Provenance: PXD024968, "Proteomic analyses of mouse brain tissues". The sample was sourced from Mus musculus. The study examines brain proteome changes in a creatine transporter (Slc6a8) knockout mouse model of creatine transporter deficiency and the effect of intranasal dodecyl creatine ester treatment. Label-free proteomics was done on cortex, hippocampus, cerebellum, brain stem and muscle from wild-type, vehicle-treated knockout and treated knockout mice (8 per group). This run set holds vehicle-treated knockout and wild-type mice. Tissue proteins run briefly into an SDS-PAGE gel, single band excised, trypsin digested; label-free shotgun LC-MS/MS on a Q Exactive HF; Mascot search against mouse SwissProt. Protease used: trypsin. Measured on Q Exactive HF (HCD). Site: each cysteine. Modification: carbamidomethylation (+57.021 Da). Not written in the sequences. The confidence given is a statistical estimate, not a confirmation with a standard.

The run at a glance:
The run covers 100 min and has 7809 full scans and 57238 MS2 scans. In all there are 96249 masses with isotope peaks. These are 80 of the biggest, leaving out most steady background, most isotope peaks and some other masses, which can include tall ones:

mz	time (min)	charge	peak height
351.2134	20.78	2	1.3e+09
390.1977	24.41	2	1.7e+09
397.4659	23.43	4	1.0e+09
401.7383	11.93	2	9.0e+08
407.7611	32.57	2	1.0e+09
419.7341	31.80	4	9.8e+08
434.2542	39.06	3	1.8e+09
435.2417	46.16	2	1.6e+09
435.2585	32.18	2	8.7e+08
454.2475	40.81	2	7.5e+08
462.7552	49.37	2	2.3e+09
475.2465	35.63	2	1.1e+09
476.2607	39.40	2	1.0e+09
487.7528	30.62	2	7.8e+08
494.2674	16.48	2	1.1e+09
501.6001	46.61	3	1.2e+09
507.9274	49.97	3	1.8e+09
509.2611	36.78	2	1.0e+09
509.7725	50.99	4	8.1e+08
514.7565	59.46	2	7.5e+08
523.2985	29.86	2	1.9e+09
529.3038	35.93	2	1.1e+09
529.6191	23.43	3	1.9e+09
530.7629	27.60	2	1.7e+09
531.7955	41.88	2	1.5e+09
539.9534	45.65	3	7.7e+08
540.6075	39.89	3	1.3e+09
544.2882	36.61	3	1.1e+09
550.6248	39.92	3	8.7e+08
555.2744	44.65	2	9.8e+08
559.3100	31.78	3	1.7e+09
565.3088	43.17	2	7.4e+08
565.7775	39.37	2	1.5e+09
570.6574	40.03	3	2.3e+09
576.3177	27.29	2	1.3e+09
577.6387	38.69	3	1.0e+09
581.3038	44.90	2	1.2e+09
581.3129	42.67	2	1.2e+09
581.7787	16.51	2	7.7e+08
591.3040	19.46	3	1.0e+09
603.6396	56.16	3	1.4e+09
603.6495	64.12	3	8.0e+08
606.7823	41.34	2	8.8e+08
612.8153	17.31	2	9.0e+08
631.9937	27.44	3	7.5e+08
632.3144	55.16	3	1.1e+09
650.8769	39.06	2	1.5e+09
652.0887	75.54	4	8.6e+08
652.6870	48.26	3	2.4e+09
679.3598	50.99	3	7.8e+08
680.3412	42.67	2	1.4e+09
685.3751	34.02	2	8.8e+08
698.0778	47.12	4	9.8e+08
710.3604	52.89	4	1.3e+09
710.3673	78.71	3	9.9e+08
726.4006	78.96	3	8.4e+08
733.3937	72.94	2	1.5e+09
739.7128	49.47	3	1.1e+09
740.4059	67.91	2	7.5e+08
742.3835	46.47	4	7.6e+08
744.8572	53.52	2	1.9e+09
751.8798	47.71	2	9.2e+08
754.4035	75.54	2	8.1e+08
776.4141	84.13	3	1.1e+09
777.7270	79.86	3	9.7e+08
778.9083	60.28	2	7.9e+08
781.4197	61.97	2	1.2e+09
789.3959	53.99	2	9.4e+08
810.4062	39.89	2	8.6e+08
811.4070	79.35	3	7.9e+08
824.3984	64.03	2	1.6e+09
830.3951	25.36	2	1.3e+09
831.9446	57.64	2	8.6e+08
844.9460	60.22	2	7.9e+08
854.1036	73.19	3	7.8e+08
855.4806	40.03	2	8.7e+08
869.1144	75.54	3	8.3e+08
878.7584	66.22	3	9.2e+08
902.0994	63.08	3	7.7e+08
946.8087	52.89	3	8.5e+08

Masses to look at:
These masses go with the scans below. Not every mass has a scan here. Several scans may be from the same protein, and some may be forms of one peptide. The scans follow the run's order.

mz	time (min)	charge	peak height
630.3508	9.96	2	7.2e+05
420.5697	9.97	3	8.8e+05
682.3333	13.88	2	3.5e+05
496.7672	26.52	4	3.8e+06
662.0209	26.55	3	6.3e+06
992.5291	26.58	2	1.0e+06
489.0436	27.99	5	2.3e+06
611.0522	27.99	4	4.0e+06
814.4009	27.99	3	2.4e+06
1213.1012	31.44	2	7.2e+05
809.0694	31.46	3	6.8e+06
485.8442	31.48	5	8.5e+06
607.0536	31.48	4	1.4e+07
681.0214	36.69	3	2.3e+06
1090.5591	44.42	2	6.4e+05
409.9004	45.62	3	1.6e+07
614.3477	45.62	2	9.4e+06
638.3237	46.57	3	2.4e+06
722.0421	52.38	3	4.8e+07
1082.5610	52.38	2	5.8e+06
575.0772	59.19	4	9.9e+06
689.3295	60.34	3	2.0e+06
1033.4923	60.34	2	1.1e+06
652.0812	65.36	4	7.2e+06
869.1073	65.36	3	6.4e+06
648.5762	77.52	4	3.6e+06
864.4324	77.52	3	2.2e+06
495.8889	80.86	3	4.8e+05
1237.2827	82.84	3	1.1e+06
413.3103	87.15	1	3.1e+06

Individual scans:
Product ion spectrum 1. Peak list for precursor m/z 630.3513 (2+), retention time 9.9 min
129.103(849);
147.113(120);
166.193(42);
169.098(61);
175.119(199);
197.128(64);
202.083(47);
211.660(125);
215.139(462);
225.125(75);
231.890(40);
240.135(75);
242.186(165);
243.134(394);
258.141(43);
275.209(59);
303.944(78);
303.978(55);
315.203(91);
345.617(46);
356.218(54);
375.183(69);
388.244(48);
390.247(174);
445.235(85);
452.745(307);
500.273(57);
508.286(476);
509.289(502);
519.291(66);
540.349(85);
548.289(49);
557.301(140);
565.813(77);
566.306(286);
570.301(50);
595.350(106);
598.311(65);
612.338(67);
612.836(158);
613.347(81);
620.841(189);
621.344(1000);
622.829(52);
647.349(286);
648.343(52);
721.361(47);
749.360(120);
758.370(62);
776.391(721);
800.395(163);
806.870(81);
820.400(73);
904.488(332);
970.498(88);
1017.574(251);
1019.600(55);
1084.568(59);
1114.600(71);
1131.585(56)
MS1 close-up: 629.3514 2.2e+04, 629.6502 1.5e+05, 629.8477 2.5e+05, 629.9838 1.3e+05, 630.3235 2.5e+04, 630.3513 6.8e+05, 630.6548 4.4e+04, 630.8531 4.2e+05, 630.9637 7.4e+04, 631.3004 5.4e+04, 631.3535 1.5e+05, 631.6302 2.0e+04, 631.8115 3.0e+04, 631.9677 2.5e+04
Peaks accounted for: {"y1 +K": 147.113, "y3 +SR": 390.247, "y4 +E": 519.291, "y5 +Q": 647.349, "y6 +E": 776.391, "y7 +K": 904.488, "y7^2+": 452.745, "y8 +L": 1017.574, "y8^2+": 509.289, "b2 +EI": 243.134, "b3 +L": 356.218, "b9^2+": 557.301, "y1-H2O": 129.103, "b2-H2O": 225.125, "b5-H2O": 595.350, "b9-H2O^2+": 548.289, "a2": 215.139, "precursor-H2O^2+": 621.344, "int LK": 242.186}
Peptide: EILKEQESRK
Match confidence: confident
From: Parkinson disease protein 7 homolog (Park7, Q99LX0)

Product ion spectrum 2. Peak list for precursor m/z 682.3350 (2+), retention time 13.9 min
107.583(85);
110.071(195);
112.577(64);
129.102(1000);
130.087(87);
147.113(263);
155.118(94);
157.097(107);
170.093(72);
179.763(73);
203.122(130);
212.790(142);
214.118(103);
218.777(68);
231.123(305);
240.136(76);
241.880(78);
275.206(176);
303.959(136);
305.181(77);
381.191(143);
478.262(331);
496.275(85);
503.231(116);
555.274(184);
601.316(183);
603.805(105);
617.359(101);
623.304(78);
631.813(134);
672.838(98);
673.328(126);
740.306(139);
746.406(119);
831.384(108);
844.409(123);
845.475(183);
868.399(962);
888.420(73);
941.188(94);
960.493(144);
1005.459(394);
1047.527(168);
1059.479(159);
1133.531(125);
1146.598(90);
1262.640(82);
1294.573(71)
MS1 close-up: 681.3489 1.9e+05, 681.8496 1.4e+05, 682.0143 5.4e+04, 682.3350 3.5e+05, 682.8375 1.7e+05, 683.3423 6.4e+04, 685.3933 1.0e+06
Peaks accounted for: {"y1 +K": 147.113, "y3 +AS": 305.181, "y5 +LD(na)": 555.274, "y8 +PTD": 868.399, "y9 +H": 1005.459, "y9^2+": 503.231, "b9": 1059.479, "y1-H2O": 129.102, "y1-NH3": 130.087, "b4-H2O": 478.262, "a2": 203.122, "precursor-H2O^2+": 673.328, "immonium H": 110.071}
Peptide: VMKHPTDLDASK with a sodium ion in place of a proton (+21.982 Da); the site is not settled
Match confidence: possible
From: Creatine kinase S-type, mitochondrial (Ckmt2, Q6P8J7), if the peptide is right

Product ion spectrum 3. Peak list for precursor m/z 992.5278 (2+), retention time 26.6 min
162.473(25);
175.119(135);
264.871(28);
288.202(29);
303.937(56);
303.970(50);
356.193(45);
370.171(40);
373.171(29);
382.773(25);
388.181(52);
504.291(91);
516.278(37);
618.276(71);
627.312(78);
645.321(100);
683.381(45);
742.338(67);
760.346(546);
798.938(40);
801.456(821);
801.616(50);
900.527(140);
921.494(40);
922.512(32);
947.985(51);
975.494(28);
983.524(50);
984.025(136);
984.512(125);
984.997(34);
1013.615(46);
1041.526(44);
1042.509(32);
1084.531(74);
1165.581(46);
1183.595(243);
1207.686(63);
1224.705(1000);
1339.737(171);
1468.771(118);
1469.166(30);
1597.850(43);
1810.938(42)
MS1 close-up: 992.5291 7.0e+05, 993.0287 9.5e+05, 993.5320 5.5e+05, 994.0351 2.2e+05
Peaks accounted for: {"y1 +R": 175.119, "y4 +SNK": 504.291, "y7 +PSI": 801.456, "y8 +V": 900.527, "y9 +L": 1013.615, "y11 +PN": 1224.705, "y12 +D": 1339.737, "y13 +E": 1468.771, "y14^2+ +K": 798.938, "y17^2+ +SGT": 921.494, "b5": 388.181, "b6 +K": 516.278, "b7 +E": 645.321, "b8 +D": 760.346, "b11 +PNL": 1084.531, "b12 +V": 1183.595, "y11-NH3": 1207.686, "b5-H2O": 370.171, "b7-H2O": 627.312, "b8-H2O": 742.338, "b12-H2O": 1165.581, "precursor-H2O^2+": 983.524, "precursor-NH3^2+": 984.025, "int KED": 373.171}
Peptide: AASGTKEDPNLVPSISNKR
Match confidence: confident
From: Cytochrome c oxidase subunit 5B, mitochondrial (Cox5b, P19536)

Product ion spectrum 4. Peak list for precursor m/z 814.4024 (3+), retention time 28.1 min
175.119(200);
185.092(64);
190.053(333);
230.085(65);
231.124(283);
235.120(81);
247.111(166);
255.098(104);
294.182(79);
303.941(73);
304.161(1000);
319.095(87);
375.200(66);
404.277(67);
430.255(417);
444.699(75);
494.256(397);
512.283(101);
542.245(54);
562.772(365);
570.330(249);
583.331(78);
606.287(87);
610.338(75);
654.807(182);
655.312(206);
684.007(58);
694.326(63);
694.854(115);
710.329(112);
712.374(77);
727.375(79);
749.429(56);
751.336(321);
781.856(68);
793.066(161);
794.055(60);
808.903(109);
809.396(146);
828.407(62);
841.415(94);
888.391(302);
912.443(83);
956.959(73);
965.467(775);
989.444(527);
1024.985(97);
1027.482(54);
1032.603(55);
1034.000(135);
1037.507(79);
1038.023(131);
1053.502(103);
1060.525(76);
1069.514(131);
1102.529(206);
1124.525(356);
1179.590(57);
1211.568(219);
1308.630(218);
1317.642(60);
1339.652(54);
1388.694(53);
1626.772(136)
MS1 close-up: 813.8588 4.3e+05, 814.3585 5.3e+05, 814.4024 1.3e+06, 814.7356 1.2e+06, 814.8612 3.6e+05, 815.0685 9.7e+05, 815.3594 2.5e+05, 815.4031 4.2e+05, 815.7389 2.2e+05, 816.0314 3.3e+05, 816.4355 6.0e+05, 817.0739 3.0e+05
Peaks accounted for: {"y1 +R": 175.119, "y2 +E": 304.161, "y5 +QFD": 694.326, "y6 +G": 751.336, "y7 +H": 888.391, "y7^2+": 444.699, "y8 +T": 989.444, "y9 +I": 1102.529, "y11 +SK": 1317.642, "y12 +A": 1388.694, "y12^2+": 694.854, "y14^2+ +LD": 808.903, "y17^2+ +PTD": 965.467, "y18^2+ +H": 1034.000, "b2 +VM(ox)": 247.111, "b3 +K": 375.200, "b9": 1053.502, "b10 +A": 1124.525, "b10^2+": 562.772, "b11 +S": 1211.568, "b11^2+": 606.287, "b12 +K": 1339.652, "b19^2+": 1069.514, "y17-NH3^2+": 956.959, "y18-H2O^2+": 1024.985, "b4-H2O": 494.256, "b19-H2O^2+": 1060.525, "precursor-CH4SO^3+": 793.066, "int HP": 235.120, "int PTDLD": 542.245}
Peptide: VM(ox)KHPTDLDASKITHGQFDER
Match confidence: confident
From: Creatine kinase S-type, mitochondrial (Ckmt2, Q6P8J7)

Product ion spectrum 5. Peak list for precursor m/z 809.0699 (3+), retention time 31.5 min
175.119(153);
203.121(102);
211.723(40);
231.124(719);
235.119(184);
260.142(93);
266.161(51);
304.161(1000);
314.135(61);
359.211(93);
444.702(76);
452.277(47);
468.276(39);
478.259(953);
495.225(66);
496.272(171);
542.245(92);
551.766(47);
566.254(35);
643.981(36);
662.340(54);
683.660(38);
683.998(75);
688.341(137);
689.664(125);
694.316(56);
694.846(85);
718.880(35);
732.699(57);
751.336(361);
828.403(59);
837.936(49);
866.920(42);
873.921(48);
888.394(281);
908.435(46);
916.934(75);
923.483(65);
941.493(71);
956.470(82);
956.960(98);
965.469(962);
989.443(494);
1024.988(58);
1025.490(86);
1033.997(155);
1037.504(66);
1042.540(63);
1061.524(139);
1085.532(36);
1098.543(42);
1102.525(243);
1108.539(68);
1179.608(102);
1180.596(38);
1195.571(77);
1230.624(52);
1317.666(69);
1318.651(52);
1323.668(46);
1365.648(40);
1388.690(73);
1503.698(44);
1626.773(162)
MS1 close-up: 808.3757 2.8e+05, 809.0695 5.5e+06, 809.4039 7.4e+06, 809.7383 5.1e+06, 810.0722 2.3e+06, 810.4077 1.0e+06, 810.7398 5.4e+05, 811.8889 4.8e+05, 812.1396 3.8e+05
Against scan 4, the neutral mass is about 16.00 Da lighter. Shared peaks include scan 4's y7^2+, y8, y9, y11, y12, y12^2+, y17^2+ and y18^2+. Shifted by that mass: scan 4's b3 to 359.211, b9 to 1037.504, b10 to 1108.539, b11 to 1195.571, b12 to 1323.668.
Peaks accounted for: {"y1 +R": 175.119, "y2 +E": 304.161, "y4 +FD": 566.254, "y5 +Q": 694.316, "y6 +G": 751.336, "y7 +H": 888.394, "y7^2+": 444.702, "y8 +T": 989.443, "y8^2+": 495.225, "y9 +I": 1102.525, "y9^2+": 551.766, "y10 +K": 1230.624, "y11 +S": 1317.666, "y12 +A": 1388.690, "y12^2+": 694.846, "y13 +D": 1503.698, "y16^2+ +TDL": 916.934, "y17^2+ +P": 965.469, "y18^2+ +H": 1033.997, "y18^3+": 689.664, "b3 +VMK": 359.211, "b4 +H": 496.272, "b9": 1037.504, "b10 +A": 1108.539, "b11 +S": 1195.571, "b12 +K": 1323.668, "b12^2+": 662.340, "b13^2+ +I": 718.880, "b15^2+ +TH": 837.936, "b19^2+": 1061.524, "y16-NH3^2+": 908.435, "y17-H2O^2+": 956.470, "y17-NH3^2+": 956.960, "y18-H2O^2+": 1024.988, "y18-NH3^2+": 1025.490, "b4-H2O": 478.259, "a2": 203.121, "a4": 468.276, "int HP": 235.119, "int MK": 260.142, "int KH": 266.161, "int PTD": 314.135, "int PTDLD": 542.245}
Peptide: VMKHPTDLDASKITHGQFDER
Match confidence: confident
From: Creatine kinase S-type, mitochondrial (Ckmt2, Q6P8J7)

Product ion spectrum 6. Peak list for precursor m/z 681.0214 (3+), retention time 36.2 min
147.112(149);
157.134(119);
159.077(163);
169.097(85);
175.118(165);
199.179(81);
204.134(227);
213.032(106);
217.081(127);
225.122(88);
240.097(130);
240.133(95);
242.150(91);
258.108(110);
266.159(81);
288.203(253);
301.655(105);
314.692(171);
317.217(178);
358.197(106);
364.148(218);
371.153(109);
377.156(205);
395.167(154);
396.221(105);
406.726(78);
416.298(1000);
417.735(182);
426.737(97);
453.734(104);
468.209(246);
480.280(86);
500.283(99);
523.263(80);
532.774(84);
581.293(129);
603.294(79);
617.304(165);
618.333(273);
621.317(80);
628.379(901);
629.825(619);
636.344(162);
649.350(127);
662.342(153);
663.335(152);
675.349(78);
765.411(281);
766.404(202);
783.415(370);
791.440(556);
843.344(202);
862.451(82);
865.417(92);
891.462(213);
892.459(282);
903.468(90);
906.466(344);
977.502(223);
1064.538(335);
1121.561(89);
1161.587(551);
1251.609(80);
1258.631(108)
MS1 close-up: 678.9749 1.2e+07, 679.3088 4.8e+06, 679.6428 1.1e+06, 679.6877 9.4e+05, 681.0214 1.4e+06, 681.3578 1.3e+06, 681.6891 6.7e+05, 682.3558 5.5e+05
Peaks accounted for: {"y1 +K": 147.112, "y3 +LR": 416.298, "y5 +PD": 628.379, "y5^2+": 314.692, "y6 +Y": 791.440, "y6^2+": 396.221, "y7 +D": 906.466, "y7^2+": 453.734, "y10 +PSA": 1161.587, "y10^2+": 581.293, "y11 +P": 1258.631, "y11^2+": 629.825, "b2 +EQ": 258.108, "b3 +H": 395.167, "b4 +K": 523.263, "b5 +L": 636.344, "b6 +F": 783.415, "b8 +PP": 977.502, "b9 +S": 1064.538, "b9^2+": 532.774, "y11-NH3^2+": 621.317, "b2-H2O": 240.097, "b3-H2O": 377.156, "b5-H2O": 618.333, "b6-H2O": 765.411, "b7-H2O": 862.451, "b11-NH3^2+": 617.304, "precursor-NH3^3+": 675.349, "int SA": 159.077, "int HK": 266.159, "int PSAD": 371.153, "int PPSAD": 468.209}
Peptide: EQHKLFPPSADYPDLRK
Match confidence: confident
From: Creatine kinase S-type, mitochondrial (Ckmt2, Q6P8J7)

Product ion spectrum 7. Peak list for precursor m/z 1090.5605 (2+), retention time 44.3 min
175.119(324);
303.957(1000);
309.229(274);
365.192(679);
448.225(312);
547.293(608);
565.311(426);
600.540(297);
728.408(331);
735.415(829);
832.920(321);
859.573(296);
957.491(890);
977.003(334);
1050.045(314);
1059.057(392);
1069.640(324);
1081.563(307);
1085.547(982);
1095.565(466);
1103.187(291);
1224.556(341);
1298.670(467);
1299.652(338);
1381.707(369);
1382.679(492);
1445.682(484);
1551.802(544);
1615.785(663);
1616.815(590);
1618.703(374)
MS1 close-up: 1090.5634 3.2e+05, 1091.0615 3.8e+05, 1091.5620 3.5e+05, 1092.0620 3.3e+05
Peaks accounted for: {"y1 +R": 175.119, "y10": 957.491, "y12 +GA": 1085.547, "y14 +NV": 1298.670, "y15 +M(ox)": 1445.682, "y17 +AV": 1615.785, "y20^2+ +HTV": 977.003, "b4": 365.192, "b6 +TV": 565.311, "b8 +AV": 735.415, "b11 +M(ox)NV": 1095.565, "y15-CH4SO": 1381.707, "y17-CH4SO": 1551.802, "b5-H2O": 448.225, "b6-H2O": 547.293, "precursor-H2O^2+": 1081.563}
Peptide: GGLHTVAVM(ox)NVGAPAAGMNAAVR
Match confidence: probable
From: ATP-dependent 6-phosphofructokinase, muscle type (Pfkm, P47857)

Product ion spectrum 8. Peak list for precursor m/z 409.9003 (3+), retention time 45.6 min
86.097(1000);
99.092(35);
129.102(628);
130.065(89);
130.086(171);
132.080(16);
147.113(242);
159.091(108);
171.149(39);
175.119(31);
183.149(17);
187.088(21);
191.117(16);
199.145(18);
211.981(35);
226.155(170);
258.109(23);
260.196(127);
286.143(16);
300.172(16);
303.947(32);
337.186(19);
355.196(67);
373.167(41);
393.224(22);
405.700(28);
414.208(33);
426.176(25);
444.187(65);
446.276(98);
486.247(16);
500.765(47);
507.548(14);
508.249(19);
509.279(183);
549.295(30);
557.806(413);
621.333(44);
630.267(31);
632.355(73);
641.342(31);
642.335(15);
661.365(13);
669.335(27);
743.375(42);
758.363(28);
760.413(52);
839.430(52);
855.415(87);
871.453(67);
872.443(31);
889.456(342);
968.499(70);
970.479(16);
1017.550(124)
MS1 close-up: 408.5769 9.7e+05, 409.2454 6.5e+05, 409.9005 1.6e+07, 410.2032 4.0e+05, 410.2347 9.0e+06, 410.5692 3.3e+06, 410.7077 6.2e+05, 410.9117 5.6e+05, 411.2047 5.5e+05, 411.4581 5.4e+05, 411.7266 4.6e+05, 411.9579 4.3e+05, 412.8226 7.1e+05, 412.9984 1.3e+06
Peaks accounted for: {"y1 +K": 147.113, "y2 +L": 260.196, "y3 +W": 446.276, "y4 +W": 632.355, "y5 +Q": 760.413, "y6 +E": 889.456, "y7 +K": 1017.550, "y7^2+": 509.279, "y8^2+ +P": 557.806, "b7": 968.499, "y1-H2O": 129.102, "y1-NH3": 130.086, "y6-H2O": 871.453, "y7-NH3^2+": 500.765, "y8-NH3^2+": 549.295, "a2": 183.149, "int PK": 226.155, "int EQ": 258.109, "int WL": 300.172, "int PKE-H2O": 337.186, "int PKE": 355.196, "int WW": 373.167, "int EQW-H2O": 426.176, "int EQW": 444.187, "int WWL": 486.247, "int EQWW": 630.267, "int PKEQW": 669.335, "int PKEQWW": 855.415, "immonium L/I": 86.097, "immonium W": 159.091}
Peptide: IPKEQWWLK
Match confidence: confident
From: ATP-dependent 6-phosphofructokinase, muscle type (Pfkm, P47857) (or a close relative)

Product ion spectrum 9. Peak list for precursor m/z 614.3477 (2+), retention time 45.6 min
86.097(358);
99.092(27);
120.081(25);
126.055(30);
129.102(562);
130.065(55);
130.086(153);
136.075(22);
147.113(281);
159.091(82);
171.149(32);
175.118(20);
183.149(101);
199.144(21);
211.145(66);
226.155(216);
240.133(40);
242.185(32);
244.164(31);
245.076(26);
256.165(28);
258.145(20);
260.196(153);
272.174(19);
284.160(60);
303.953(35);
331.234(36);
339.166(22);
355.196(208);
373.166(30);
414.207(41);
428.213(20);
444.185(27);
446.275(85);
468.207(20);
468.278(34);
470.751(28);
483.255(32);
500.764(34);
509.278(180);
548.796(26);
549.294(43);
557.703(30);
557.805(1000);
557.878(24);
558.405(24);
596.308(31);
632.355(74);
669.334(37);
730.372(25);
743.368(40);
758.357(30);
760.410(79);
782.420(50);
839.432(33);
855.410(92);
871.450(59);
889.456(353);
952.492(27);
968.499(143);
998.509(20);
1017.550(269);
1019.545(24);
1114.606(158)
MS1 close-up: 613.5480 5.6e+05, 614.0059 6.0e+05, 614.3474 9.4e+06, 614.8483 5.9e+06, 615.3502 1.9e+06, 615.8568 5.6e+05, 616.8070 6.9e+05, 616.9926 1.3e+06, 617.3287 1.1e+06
The same neutral mass as scan 8, in a different charge state and at about the same time. Recurring here: that scan's y2, y3, y4, y5, y6, y7, y7^2+ and y8^2+.
Peaks accounted for: {"y1 +K": 147.113, "y2 +L": 260.196, "y3 +W": 446.275, "y4 +W": 632.355, "y5 +Q": 760.410, "y6 +E": 889.456, "y7 +K": 1017.550, "y7^2+": 509.278, "y8 +P": 1114.606, "y8^2+": 557.805, "b2 +IP": 211.145, "b4 +KE": 468.278, "b6 +QW": 782.420, "b7 +W": 968.499, "y1-H2O": 129.102, "y1-NH3": 130.086, "y2-H2O": 242.185, "y6-H2O": 871.450, "y7-NH3^2+": 500.764, "y8-H2O^2+": 548.796, "y8-NH3^2+": 549.294, "a2": 183.149, "int PK": 226.155, "int KE-H2O": 240.133, "int KE": 258.145, "int PKE": 355.196, "int WW": 373.166, "int EQW": 444.185, "int PKEQ": 483.255, "int PKEQW": 669.334, "int PKEQWW": 855.410, "immonium L/I": 86.097, "immonium W": 159.091}
Peptide: IPKEQWWLK
Match confidence: confident
From: ATP-dependent 6-phosphofructokinase, muscle type (Pfkm, P47857) (or a close relative)

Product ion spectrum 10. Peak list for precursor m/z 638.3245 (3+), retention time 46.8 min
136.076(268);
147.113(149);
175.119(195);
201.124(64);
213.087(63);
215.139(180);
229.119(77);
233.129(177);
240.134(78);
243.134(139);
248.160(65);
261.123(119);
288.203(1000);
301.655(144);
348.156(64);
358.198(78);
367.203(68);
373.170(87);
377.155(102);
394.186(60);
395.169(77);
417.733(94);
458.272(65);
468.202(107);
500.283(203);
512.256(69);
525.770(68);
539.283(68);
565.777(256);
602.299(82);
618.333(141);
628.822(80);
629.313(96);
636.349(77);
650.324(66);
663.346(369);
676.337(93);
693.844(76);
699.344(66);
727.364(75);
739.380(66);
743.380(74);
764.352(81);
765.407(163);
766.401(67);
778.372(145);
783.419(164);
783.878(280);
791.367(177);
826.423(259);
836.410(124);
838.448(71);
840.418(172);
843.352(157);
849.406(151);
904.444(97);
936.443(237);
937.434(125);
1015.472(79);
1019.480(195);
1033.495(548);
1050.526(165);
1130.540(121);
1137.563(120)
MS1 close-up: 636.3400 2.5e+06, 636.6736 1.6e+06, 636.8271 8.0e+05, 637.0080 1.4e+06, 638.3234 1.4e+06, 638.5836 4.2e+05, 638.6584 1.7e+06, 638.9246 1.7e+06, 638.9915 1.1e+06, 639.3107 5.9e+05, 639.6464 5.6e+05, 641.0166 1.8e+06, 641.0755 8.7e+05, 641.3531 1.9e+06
Relative to scan 6, this peptide measures about 128.09 Da lighter. The peaks in common include that scan's b3, b5 and b6. Moved by the same mass: that scan's y3 to 288.203 (y2 here), y5 to 500.283 (y4 here), y6 to 663.346 (y5 here), y7 to 778.372 (y6 here), y10 to 1033.495 (y9 here).
Peaks accounted for: {"y1 +R": 175.119, "y2 +L": 288.203, "y4 +PD": 500.283, "y5 +Y": 663.346, "y6 +D": 778.372, "y7 +A": 849.406, "y8 +S": 936.443, "y9 +P": 1033.495, "y10 +P": 1130.540, "y10^2+": 565.777, "b3 +EQH": 395.169, "b5 +KL": 636.349, "b6 +F": 783.419, "b3-H2O": 377.155, "b5-H2O": 618.333, "b6-H2O": 765.407, "int DL-CO": 201.124, "int PD": 213.087, "int DL": 229.119, "int YP-CO": 233.129, "int YP": 261.123, "immonium Y": 136.076}
Peptide: EQHKLFPPSADYPDLR
Match confidence: confident
From: Creatine kinase S-type, mitochondrial (Ckmt2, Q6P8J7)

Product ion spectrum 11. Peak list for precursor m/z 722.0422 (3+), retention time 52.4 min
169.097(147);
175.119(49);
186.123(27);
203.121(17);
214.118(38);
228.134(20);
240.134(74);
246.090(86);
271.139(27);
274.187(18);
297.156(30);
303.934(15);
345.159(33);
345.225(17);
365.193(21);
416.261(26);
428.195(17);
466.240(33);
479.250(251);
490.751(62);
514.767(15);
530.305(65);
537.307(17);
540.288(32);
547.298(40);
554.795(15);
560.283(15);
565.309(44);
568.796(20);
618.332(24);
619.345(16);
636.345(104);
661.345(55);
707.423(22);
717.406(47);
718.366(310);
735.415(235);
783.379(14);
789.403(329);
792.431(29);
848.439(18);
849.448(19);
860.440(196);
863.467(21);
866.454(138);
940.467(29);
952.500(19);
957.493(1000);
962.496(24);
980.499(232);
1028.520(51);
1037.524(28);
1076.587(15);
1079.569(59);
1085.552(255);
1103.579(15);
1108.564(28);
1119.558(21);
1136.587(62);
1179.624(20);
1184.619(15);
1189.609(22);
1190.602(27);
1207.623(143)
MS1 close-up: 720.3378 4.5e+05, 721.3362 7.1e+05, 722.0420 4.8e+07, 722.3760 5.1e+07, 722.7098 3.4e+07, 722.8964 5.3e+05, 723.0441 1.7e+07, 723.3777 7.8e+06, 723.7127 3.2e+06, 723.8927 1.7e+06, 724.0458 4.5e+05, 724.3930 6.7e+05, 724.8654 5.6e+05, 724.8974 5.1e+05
Relative to scan 7, the neutral mass is about 16.00 Da lighter. Shared peaks include that scan's b4, b6, b8, y1, y10 and y12. Shifted by that mass: that scan's b11 to 1079.569.
Peaks accounted for: {"y1 +R": 175.119, "y2 +V": 274.187, "y3 +A": 345.225, "y4 +A": 416.261, "y5 +N": 530.305, "y6 +M": 661.345, "y7 +G": 718.366, "y8 +A": 789.403, "y9 +A": 860.440, "y10 +P": 957.493, "y10^2+": 479.250, "y11 +A": 1028.520, "y11^2+": 514.767, "y12 +G": 1085.552, "y13 +V": 1184.619, "b3 +GGL": 228.134, "b4 +H": 365.193, "b5 +T": 466.240, "b6 +V": 565.309, "b7 +A": 636.345, "b8 +V": 735.415, "b9 +M": 866.454, "b10 +N": 980.499, "b10^2+": 490.751, "b11 +V": 1079.569, "b11^2+": 540.288, "b12 +G": 1136.587, "b12^2+": 568.796, "b13 +A": 1207.623, "y10-NH3": 940.467, "b6-H2O": 547.298, "b7-H2O": 618.332, "b8-H2O": 717.406, "b9-H2O": 848.439, "b10-H2O": 962.496, "b12-NH3": 1119.558, "b12-NH3^2+": 560.283, "b13-H2O": 1189.609, "b13-NH3": 1190.602, "a8": 707.423, "a10": 952.500, "a13": 1179.624, "int AP": 169.097, "int NV-CO": 186.123, "int NV": 214.118, "int APA": 240.134, "int MN": 246.090, "int NVG": 271.139, "int GAPA": 297.156, "int VMN": 345.159, "int PAAGM": 428.195, "b9-H2O isotope": 849.448}
Peptide: GGLHTVAVMNVGAPAAGMNAAVR
Match confidence: confident
From: ATP-dependent 6-phosphofructokinase, muscle type (Pfkm, P47857)

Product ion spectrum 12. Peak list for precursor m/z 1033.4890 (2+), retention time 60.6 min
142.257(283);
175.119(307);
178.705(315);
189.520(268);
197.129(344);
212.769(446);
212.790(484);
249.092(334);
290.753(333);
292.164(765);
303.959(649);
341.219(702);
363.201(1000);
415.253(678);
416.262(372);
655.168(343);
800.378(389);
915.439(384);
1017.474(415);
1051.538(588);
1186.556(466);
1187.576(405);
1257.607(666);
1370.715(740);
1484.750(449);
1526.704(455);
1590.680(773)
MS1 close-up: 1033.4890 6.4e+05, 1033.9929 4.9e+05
Peaks accounted for: {"y9": 1017.474, "y14": 1590.680, "b2 +YK": 292.164, "b3 +A": 363.201, "b10": 1186.556, "b11 +A": 1257.607, "b12 +L": 1370.715, "b13 +N": 1484.750, "b14^2+ +D": 800.378, "b16-H2O^2+": 915.439}
Peptide: YKAISEELDHALNDM(ox)TSI
Match confidence: confident
From: Tropomyosin alpha-1 chain (Tpm1, P58771)

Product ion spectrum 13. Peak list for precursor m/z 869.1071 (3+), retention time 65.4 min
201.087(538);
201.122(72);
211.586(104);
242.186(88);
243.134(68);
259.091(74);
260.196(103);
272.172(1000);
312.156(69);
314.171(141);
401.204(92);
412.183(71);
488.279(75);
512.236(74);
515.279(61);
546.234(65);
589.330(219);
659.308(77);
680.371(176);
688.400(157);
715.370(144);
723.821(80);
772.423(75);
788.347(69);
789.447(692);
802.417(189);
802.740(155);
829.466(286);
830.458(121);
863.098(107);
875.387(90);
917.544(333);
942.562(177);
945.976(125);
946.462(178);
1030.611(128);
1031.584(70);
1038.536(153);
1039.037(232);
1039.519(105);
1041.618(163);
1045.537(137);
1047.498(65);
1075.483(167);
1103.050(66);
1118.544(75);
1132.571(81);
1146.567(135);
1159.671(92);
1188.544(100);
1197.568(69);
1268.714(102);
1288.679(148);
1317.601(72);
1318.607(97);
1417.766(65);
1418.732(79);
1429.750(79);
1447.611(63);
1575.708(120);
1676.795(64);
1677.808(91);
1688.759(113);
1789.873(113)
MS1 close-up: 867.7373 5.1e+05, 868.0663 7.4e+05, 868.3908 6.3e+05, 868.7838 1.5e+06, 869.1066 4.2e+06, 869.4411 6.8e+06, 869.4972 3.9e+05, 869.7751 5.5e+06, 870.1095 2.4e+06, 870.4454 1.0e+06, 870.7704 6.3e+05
Peaks accounted for: {"y2 +LK": 260.196, "y4 +NN": 488.279, "y5 +T": 589.330, "y6 +V": 688.400, "y7 +T": 789.447, "y8 +K": 917.544, "y9 +L": 1030.611, "y10 +E": 1159.671, "y12 +EE": 1417.766, "y14^2+ +EL": 830.458, "y16^2+ +CA": 945.976, "y18^2+ +GK": 1038.536, "y19^2+ +E": 1103.050, "y20^2+ +S": 1146.567, "y21^3+ +L": 802.417, "b2 +AE": 201.087, "b3 +L": 314.171, "b4 +S": 401.204, "b7 +EGK": 715.370, "b8 +C": 875.387, "b10 +AE": 1075.483, "b11 +L": 1188.544, "b12 +E": 1317.601, "b12^2+": 659.308, "b13^2+ +E": 723.821, "b14 +E": 1575.708, "b14^2+": 788.347, "b15 +L": 1688.759, "y2-H2O": 242.186, "y7-NH3": 772.423, "b5-H2O": 512.236, "precursor-H2O^3+": 863.098, "int LS": 201.122, "int EL": 243.134, "int EE": 259.091, "y18^2+ isotope": 1039.037, "b12 isotope": 1318.607}
Peptide: AELSEGKCAELEEELKTVTNNLK
Match confidence: confident
From: Tropomyosin alpha-1 chain (Tpm1, P58771)

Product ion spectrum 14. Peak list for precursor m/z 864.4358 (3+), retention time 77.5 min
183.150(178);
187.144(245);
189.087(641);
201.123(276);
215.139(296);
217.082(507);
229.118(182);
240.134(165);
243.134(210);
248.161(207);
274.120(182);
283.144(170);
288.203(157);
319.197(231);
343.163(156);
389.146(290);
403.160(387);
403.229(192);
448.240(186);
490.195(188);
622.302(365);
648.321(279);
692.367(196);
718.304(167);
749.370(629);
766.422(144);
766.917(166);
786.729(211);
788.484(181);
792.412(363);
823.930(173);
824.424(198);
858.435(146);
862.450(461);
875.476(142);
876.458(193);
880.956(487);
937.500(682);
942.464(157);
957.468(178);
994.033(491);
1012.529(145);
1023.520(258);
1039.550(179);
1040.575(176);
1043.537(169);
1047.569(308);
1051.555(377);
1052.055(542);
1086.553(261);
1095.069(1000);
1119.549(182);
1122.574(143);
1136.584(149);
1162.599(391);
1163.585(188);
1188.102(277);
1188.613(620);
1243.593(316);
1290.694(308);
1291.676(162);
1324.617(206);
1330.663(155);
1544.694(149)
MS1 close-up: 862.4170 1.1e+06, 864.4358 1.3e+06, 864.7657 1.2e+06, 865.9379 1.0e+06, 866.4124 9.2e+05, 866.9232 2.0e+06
Peaks accounted for: {"y2 +TK": 248.161, "y3 +A": 319.197, "y4 +E": 448.240, "y6 +AE": 648.321, "y7 +T": 749.370, "y8 +I": 862.450, "y10 +GK": 1047.569, "y11 +D": 1162.599, "y12 +K": 1290.694, "y14^2+ +LQ": 766.422, "y15^2+ +D": 823.930, "y16^2+ +N": 880.956, "y17^2+ +L": 937.500, "y18^2+ +L": 994.033, "y19^2+ +D": 1051.555, "y20^2+ +S": 1095.069, "y21^2+ +W": 1188.102, "y21^3+": 792.412, "b2 +SE": 217.082, "b3 +W": 403.160, "b4 +S": 490.195, "b6 +DL": 718.304, "y20-NH3^2+": 1086.553, "a2": 189.087, "precursor-H2O^3+": 858.435, "int IT-CO": 187.144, "int DL-CO": 201.123, "int IT": 215.139, "int DL": 229.118, "int WS": 274.120, "int LND": 343.163, "int WSD": 389.146, "y14^2+ isotope": 766.917, "y19^2+ isotope": 1052.055, "y21^2+ isotope": 1188.613}
Peptide: SEWSDLLNDLQKDGKITAEEATK
Match confidence: confident
From: ATP-dependent 6-phosphofructokinase, muscle type (Pfkm, P47857)

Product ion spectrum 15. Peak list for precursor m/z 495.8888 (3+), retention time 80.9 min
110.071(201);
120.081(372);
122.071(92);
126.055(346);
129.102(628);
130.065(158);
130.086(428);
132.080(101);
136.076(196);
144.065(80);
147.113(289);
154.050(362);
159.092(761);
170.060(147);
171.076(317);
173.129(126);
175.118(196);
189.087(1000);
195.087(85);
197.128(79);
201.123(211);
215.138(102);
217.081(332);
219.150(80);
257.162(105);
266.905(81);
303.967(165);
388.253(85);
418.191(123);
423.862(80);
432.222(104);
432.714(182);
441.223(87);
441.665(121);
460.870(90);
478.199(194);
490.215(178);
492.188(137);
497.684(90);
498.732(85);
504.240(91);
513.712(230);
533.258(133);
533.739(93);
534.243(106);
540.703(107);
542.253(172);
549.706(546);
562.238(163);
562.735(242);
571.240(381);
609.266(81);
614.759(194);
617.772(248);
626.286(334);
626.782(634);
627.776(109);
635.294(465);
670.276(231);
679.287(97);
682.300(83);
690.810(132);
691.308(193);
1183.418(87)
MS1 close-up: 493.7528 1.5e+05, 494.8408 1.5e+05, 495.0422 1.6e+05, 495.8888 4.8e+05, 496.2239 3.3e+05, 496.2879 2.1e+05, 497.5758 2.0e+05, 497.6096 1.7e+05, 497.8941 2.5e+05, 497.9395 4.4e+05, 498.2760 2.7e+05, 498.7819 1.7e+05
Peaks accounted for: {"y1 +K": 147.113, "y3 +LQ": 388.253, "y8^2+": 498.732, "y9^2+ +S": 542.253, "y10^2+ +W": 635.294, "y10^3+": 423.862, "b2 +SE": 217.081, "y1-H2O": 129.102, "y1-NH3": 130.086, "y2-H2O": 257.162, "y9-H2O^2+": 533.258, "y9-NH3^2+": 533.739, "y10-H2O^2+": 626.286, "y10-NH3^2+": 626.782, "y11-H2O^2+": 690.810, "y11-NH3^2+": 691.308, "a2": 189.087, "precursor-NH3^3+": 490.215, "immonium W": 159.092, "y9-NH3^2+ isotope": 534.243}
Peptide: SEWSDLLNDLQK, carrying a calcium ion in place of two protons (+37.947 Da) at an undetermined site
Match confidence: possible
From: ATP-dependent 6-phosphofructokinase, muscle type (Pfkm, P47857), if the peptide is right

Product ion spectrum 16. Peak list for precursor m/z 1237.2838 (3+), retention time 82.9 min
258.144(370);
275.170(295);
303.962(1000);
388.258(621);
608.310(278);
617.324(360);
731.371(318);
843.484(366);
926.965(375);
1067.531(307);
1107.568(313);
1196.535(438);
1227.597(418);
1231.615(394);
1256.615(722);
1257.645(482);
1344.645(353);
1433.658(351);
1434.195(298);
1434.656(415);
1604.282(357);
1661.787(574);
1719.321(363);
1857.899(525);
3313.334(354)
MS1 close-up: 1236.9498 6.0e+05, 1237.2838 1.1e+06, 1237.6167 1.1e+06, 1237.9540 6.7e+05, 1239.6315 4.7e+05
Peaks accounted for: {"y2 +QK": 275.170, "y3 +L": 388.258, "y5 +ND": 617.324, "y7 +LL": 843.484, "y10 +WSD": 1231.615, "b12": 1256.615, "b19": 1857.899, "b27^2+": 1433.658, "y2-NH3": 258.144}
Peptide: RGITNLCVIGGDGSLTGADTFRSEWSDLLNDLQK via the M+1 peak
Match confidence: possible
From: ATP-dependent 6-phosphofructokinase, muscle type (Pfkm, P47857), if the peptide is right

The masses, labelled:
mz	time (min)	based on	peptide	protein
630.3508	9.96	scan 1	EILKEQESRK	Park7
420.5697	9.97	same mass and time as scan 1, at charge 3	EILKEQESRK	Park7
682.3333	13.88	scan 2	VMKHPTDLDASK + a sodium ion in place of a proton (+21.982 Da) (site open) (only a guess)	Ckmt2, if the peptide is right
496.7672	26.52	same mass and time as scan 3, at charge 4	AASGTKEDPNLVPSISNKR	Cox5b
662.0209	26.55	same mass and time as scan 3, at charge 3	AASGTKEDPNLVPSISNKR	Cox5b
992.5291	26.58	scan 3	AASGTKEDPNLVPSISNKR	Cox5b
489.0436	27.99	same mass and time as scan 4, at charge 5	VM(ox)KHPTDLDASKITHGQFDER	Ckmt2
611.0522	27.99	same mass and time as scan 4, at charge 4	VM(ox)KHPTDLDASKITHGQFDER	Ckmt2
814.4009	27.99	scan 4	VM(ox)KHPTDLDASKITHGQFDER	Ckmt2
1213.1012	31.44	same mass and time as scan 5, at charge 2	VMKHPTDLDASKITHGQFDER	Ckmt2
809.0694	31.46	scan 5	VMKHPTDLDASKITHGQFDER	Ckmt2
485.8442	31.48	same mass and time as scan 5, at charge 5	VMKHPTDLDASKITHGQFDER	Ckmt2
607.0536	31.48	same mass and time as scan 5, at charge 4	VMKHPTDLDASKITHGQFDER	Ckmt2
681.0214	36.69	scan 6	EQHKLFPPSADYPDLRK	Ckmt2
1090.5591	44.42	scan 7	GGLHTVAVM(ox)NVGAPAAGMNAAVR	Pfkm
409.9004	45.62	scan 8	IPKEQWWLK	Pfkm (or a close relative)
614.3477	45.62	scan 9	IPKEQWWLK	Pfkm (or a close relative)
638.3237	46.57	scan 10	EQHKLFPPSADYPDLR	Ckmt2
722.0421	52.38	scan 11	GGLHTVAVMNVGAPAAGMNAAVR	Pfkm
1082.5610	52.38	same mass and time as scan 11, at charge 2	GGLHTVAVMNVGAPAAGMNAAVR	Pfkm
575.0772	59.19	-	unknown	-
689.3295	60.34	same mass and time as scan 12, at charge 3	YKAISEELDHALNDM(ox)TSI	Tpm1
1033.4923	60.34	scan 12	YKAISEELDHALNDM(ox)TSI	Tpm1
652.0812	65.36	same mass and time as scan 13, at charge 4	AELSEGKCAELEEELKTVTNNLK	Tpm1
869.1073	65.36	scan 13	AELSEGKCAELEEELKTVTNNLK	Tpm1
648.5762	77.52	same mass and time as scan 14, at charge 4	SEWSDLLNDLQKDGKITAEEATK	Pfkm
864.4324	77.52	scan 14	SEWSDLLNDLQKDGKITAEEATK	Pfkm
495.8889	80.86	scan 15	SEWSDLLNDLQK + a calcium ion in place of two protons (+37.947 Da) (site open) (only a guess)	Pfkm, if the peptide is right
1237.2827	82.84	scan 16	RGITNLCVIGGDGSLTGADTFRSEWSDLLNDLQK via the M+1 peak (uncertain)	Pfkm, if the peptide is right
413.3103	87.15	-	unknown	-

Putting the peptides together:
- Scans 4, 5, 6 and 10: 3 peptides of Creatine kinase S-type, mitochondrial (Ckmt2, Q6P8J7). These scans cover residues 43-59 and 138-158 of its 419 residues. Scan 2 may belong here too.
- Scans 7, 8, 9, 11 and 14: 3 peptides of ATP-dependent 6-phosphofructokinase, muscle type (Pfkm, P47857). These scans cover residues 130-152, 398-420 and 736-744 of its 780 residues. 1 of the peptides could also come from a close relative. Scans 15 and 16 may belong here too.
- Scans 12 and 13: 2 peptides of Tropomyosin alpha-1 chain (Tpm1, P58771). These scans cover residues 183-205 and 267-284 of its 284 residues.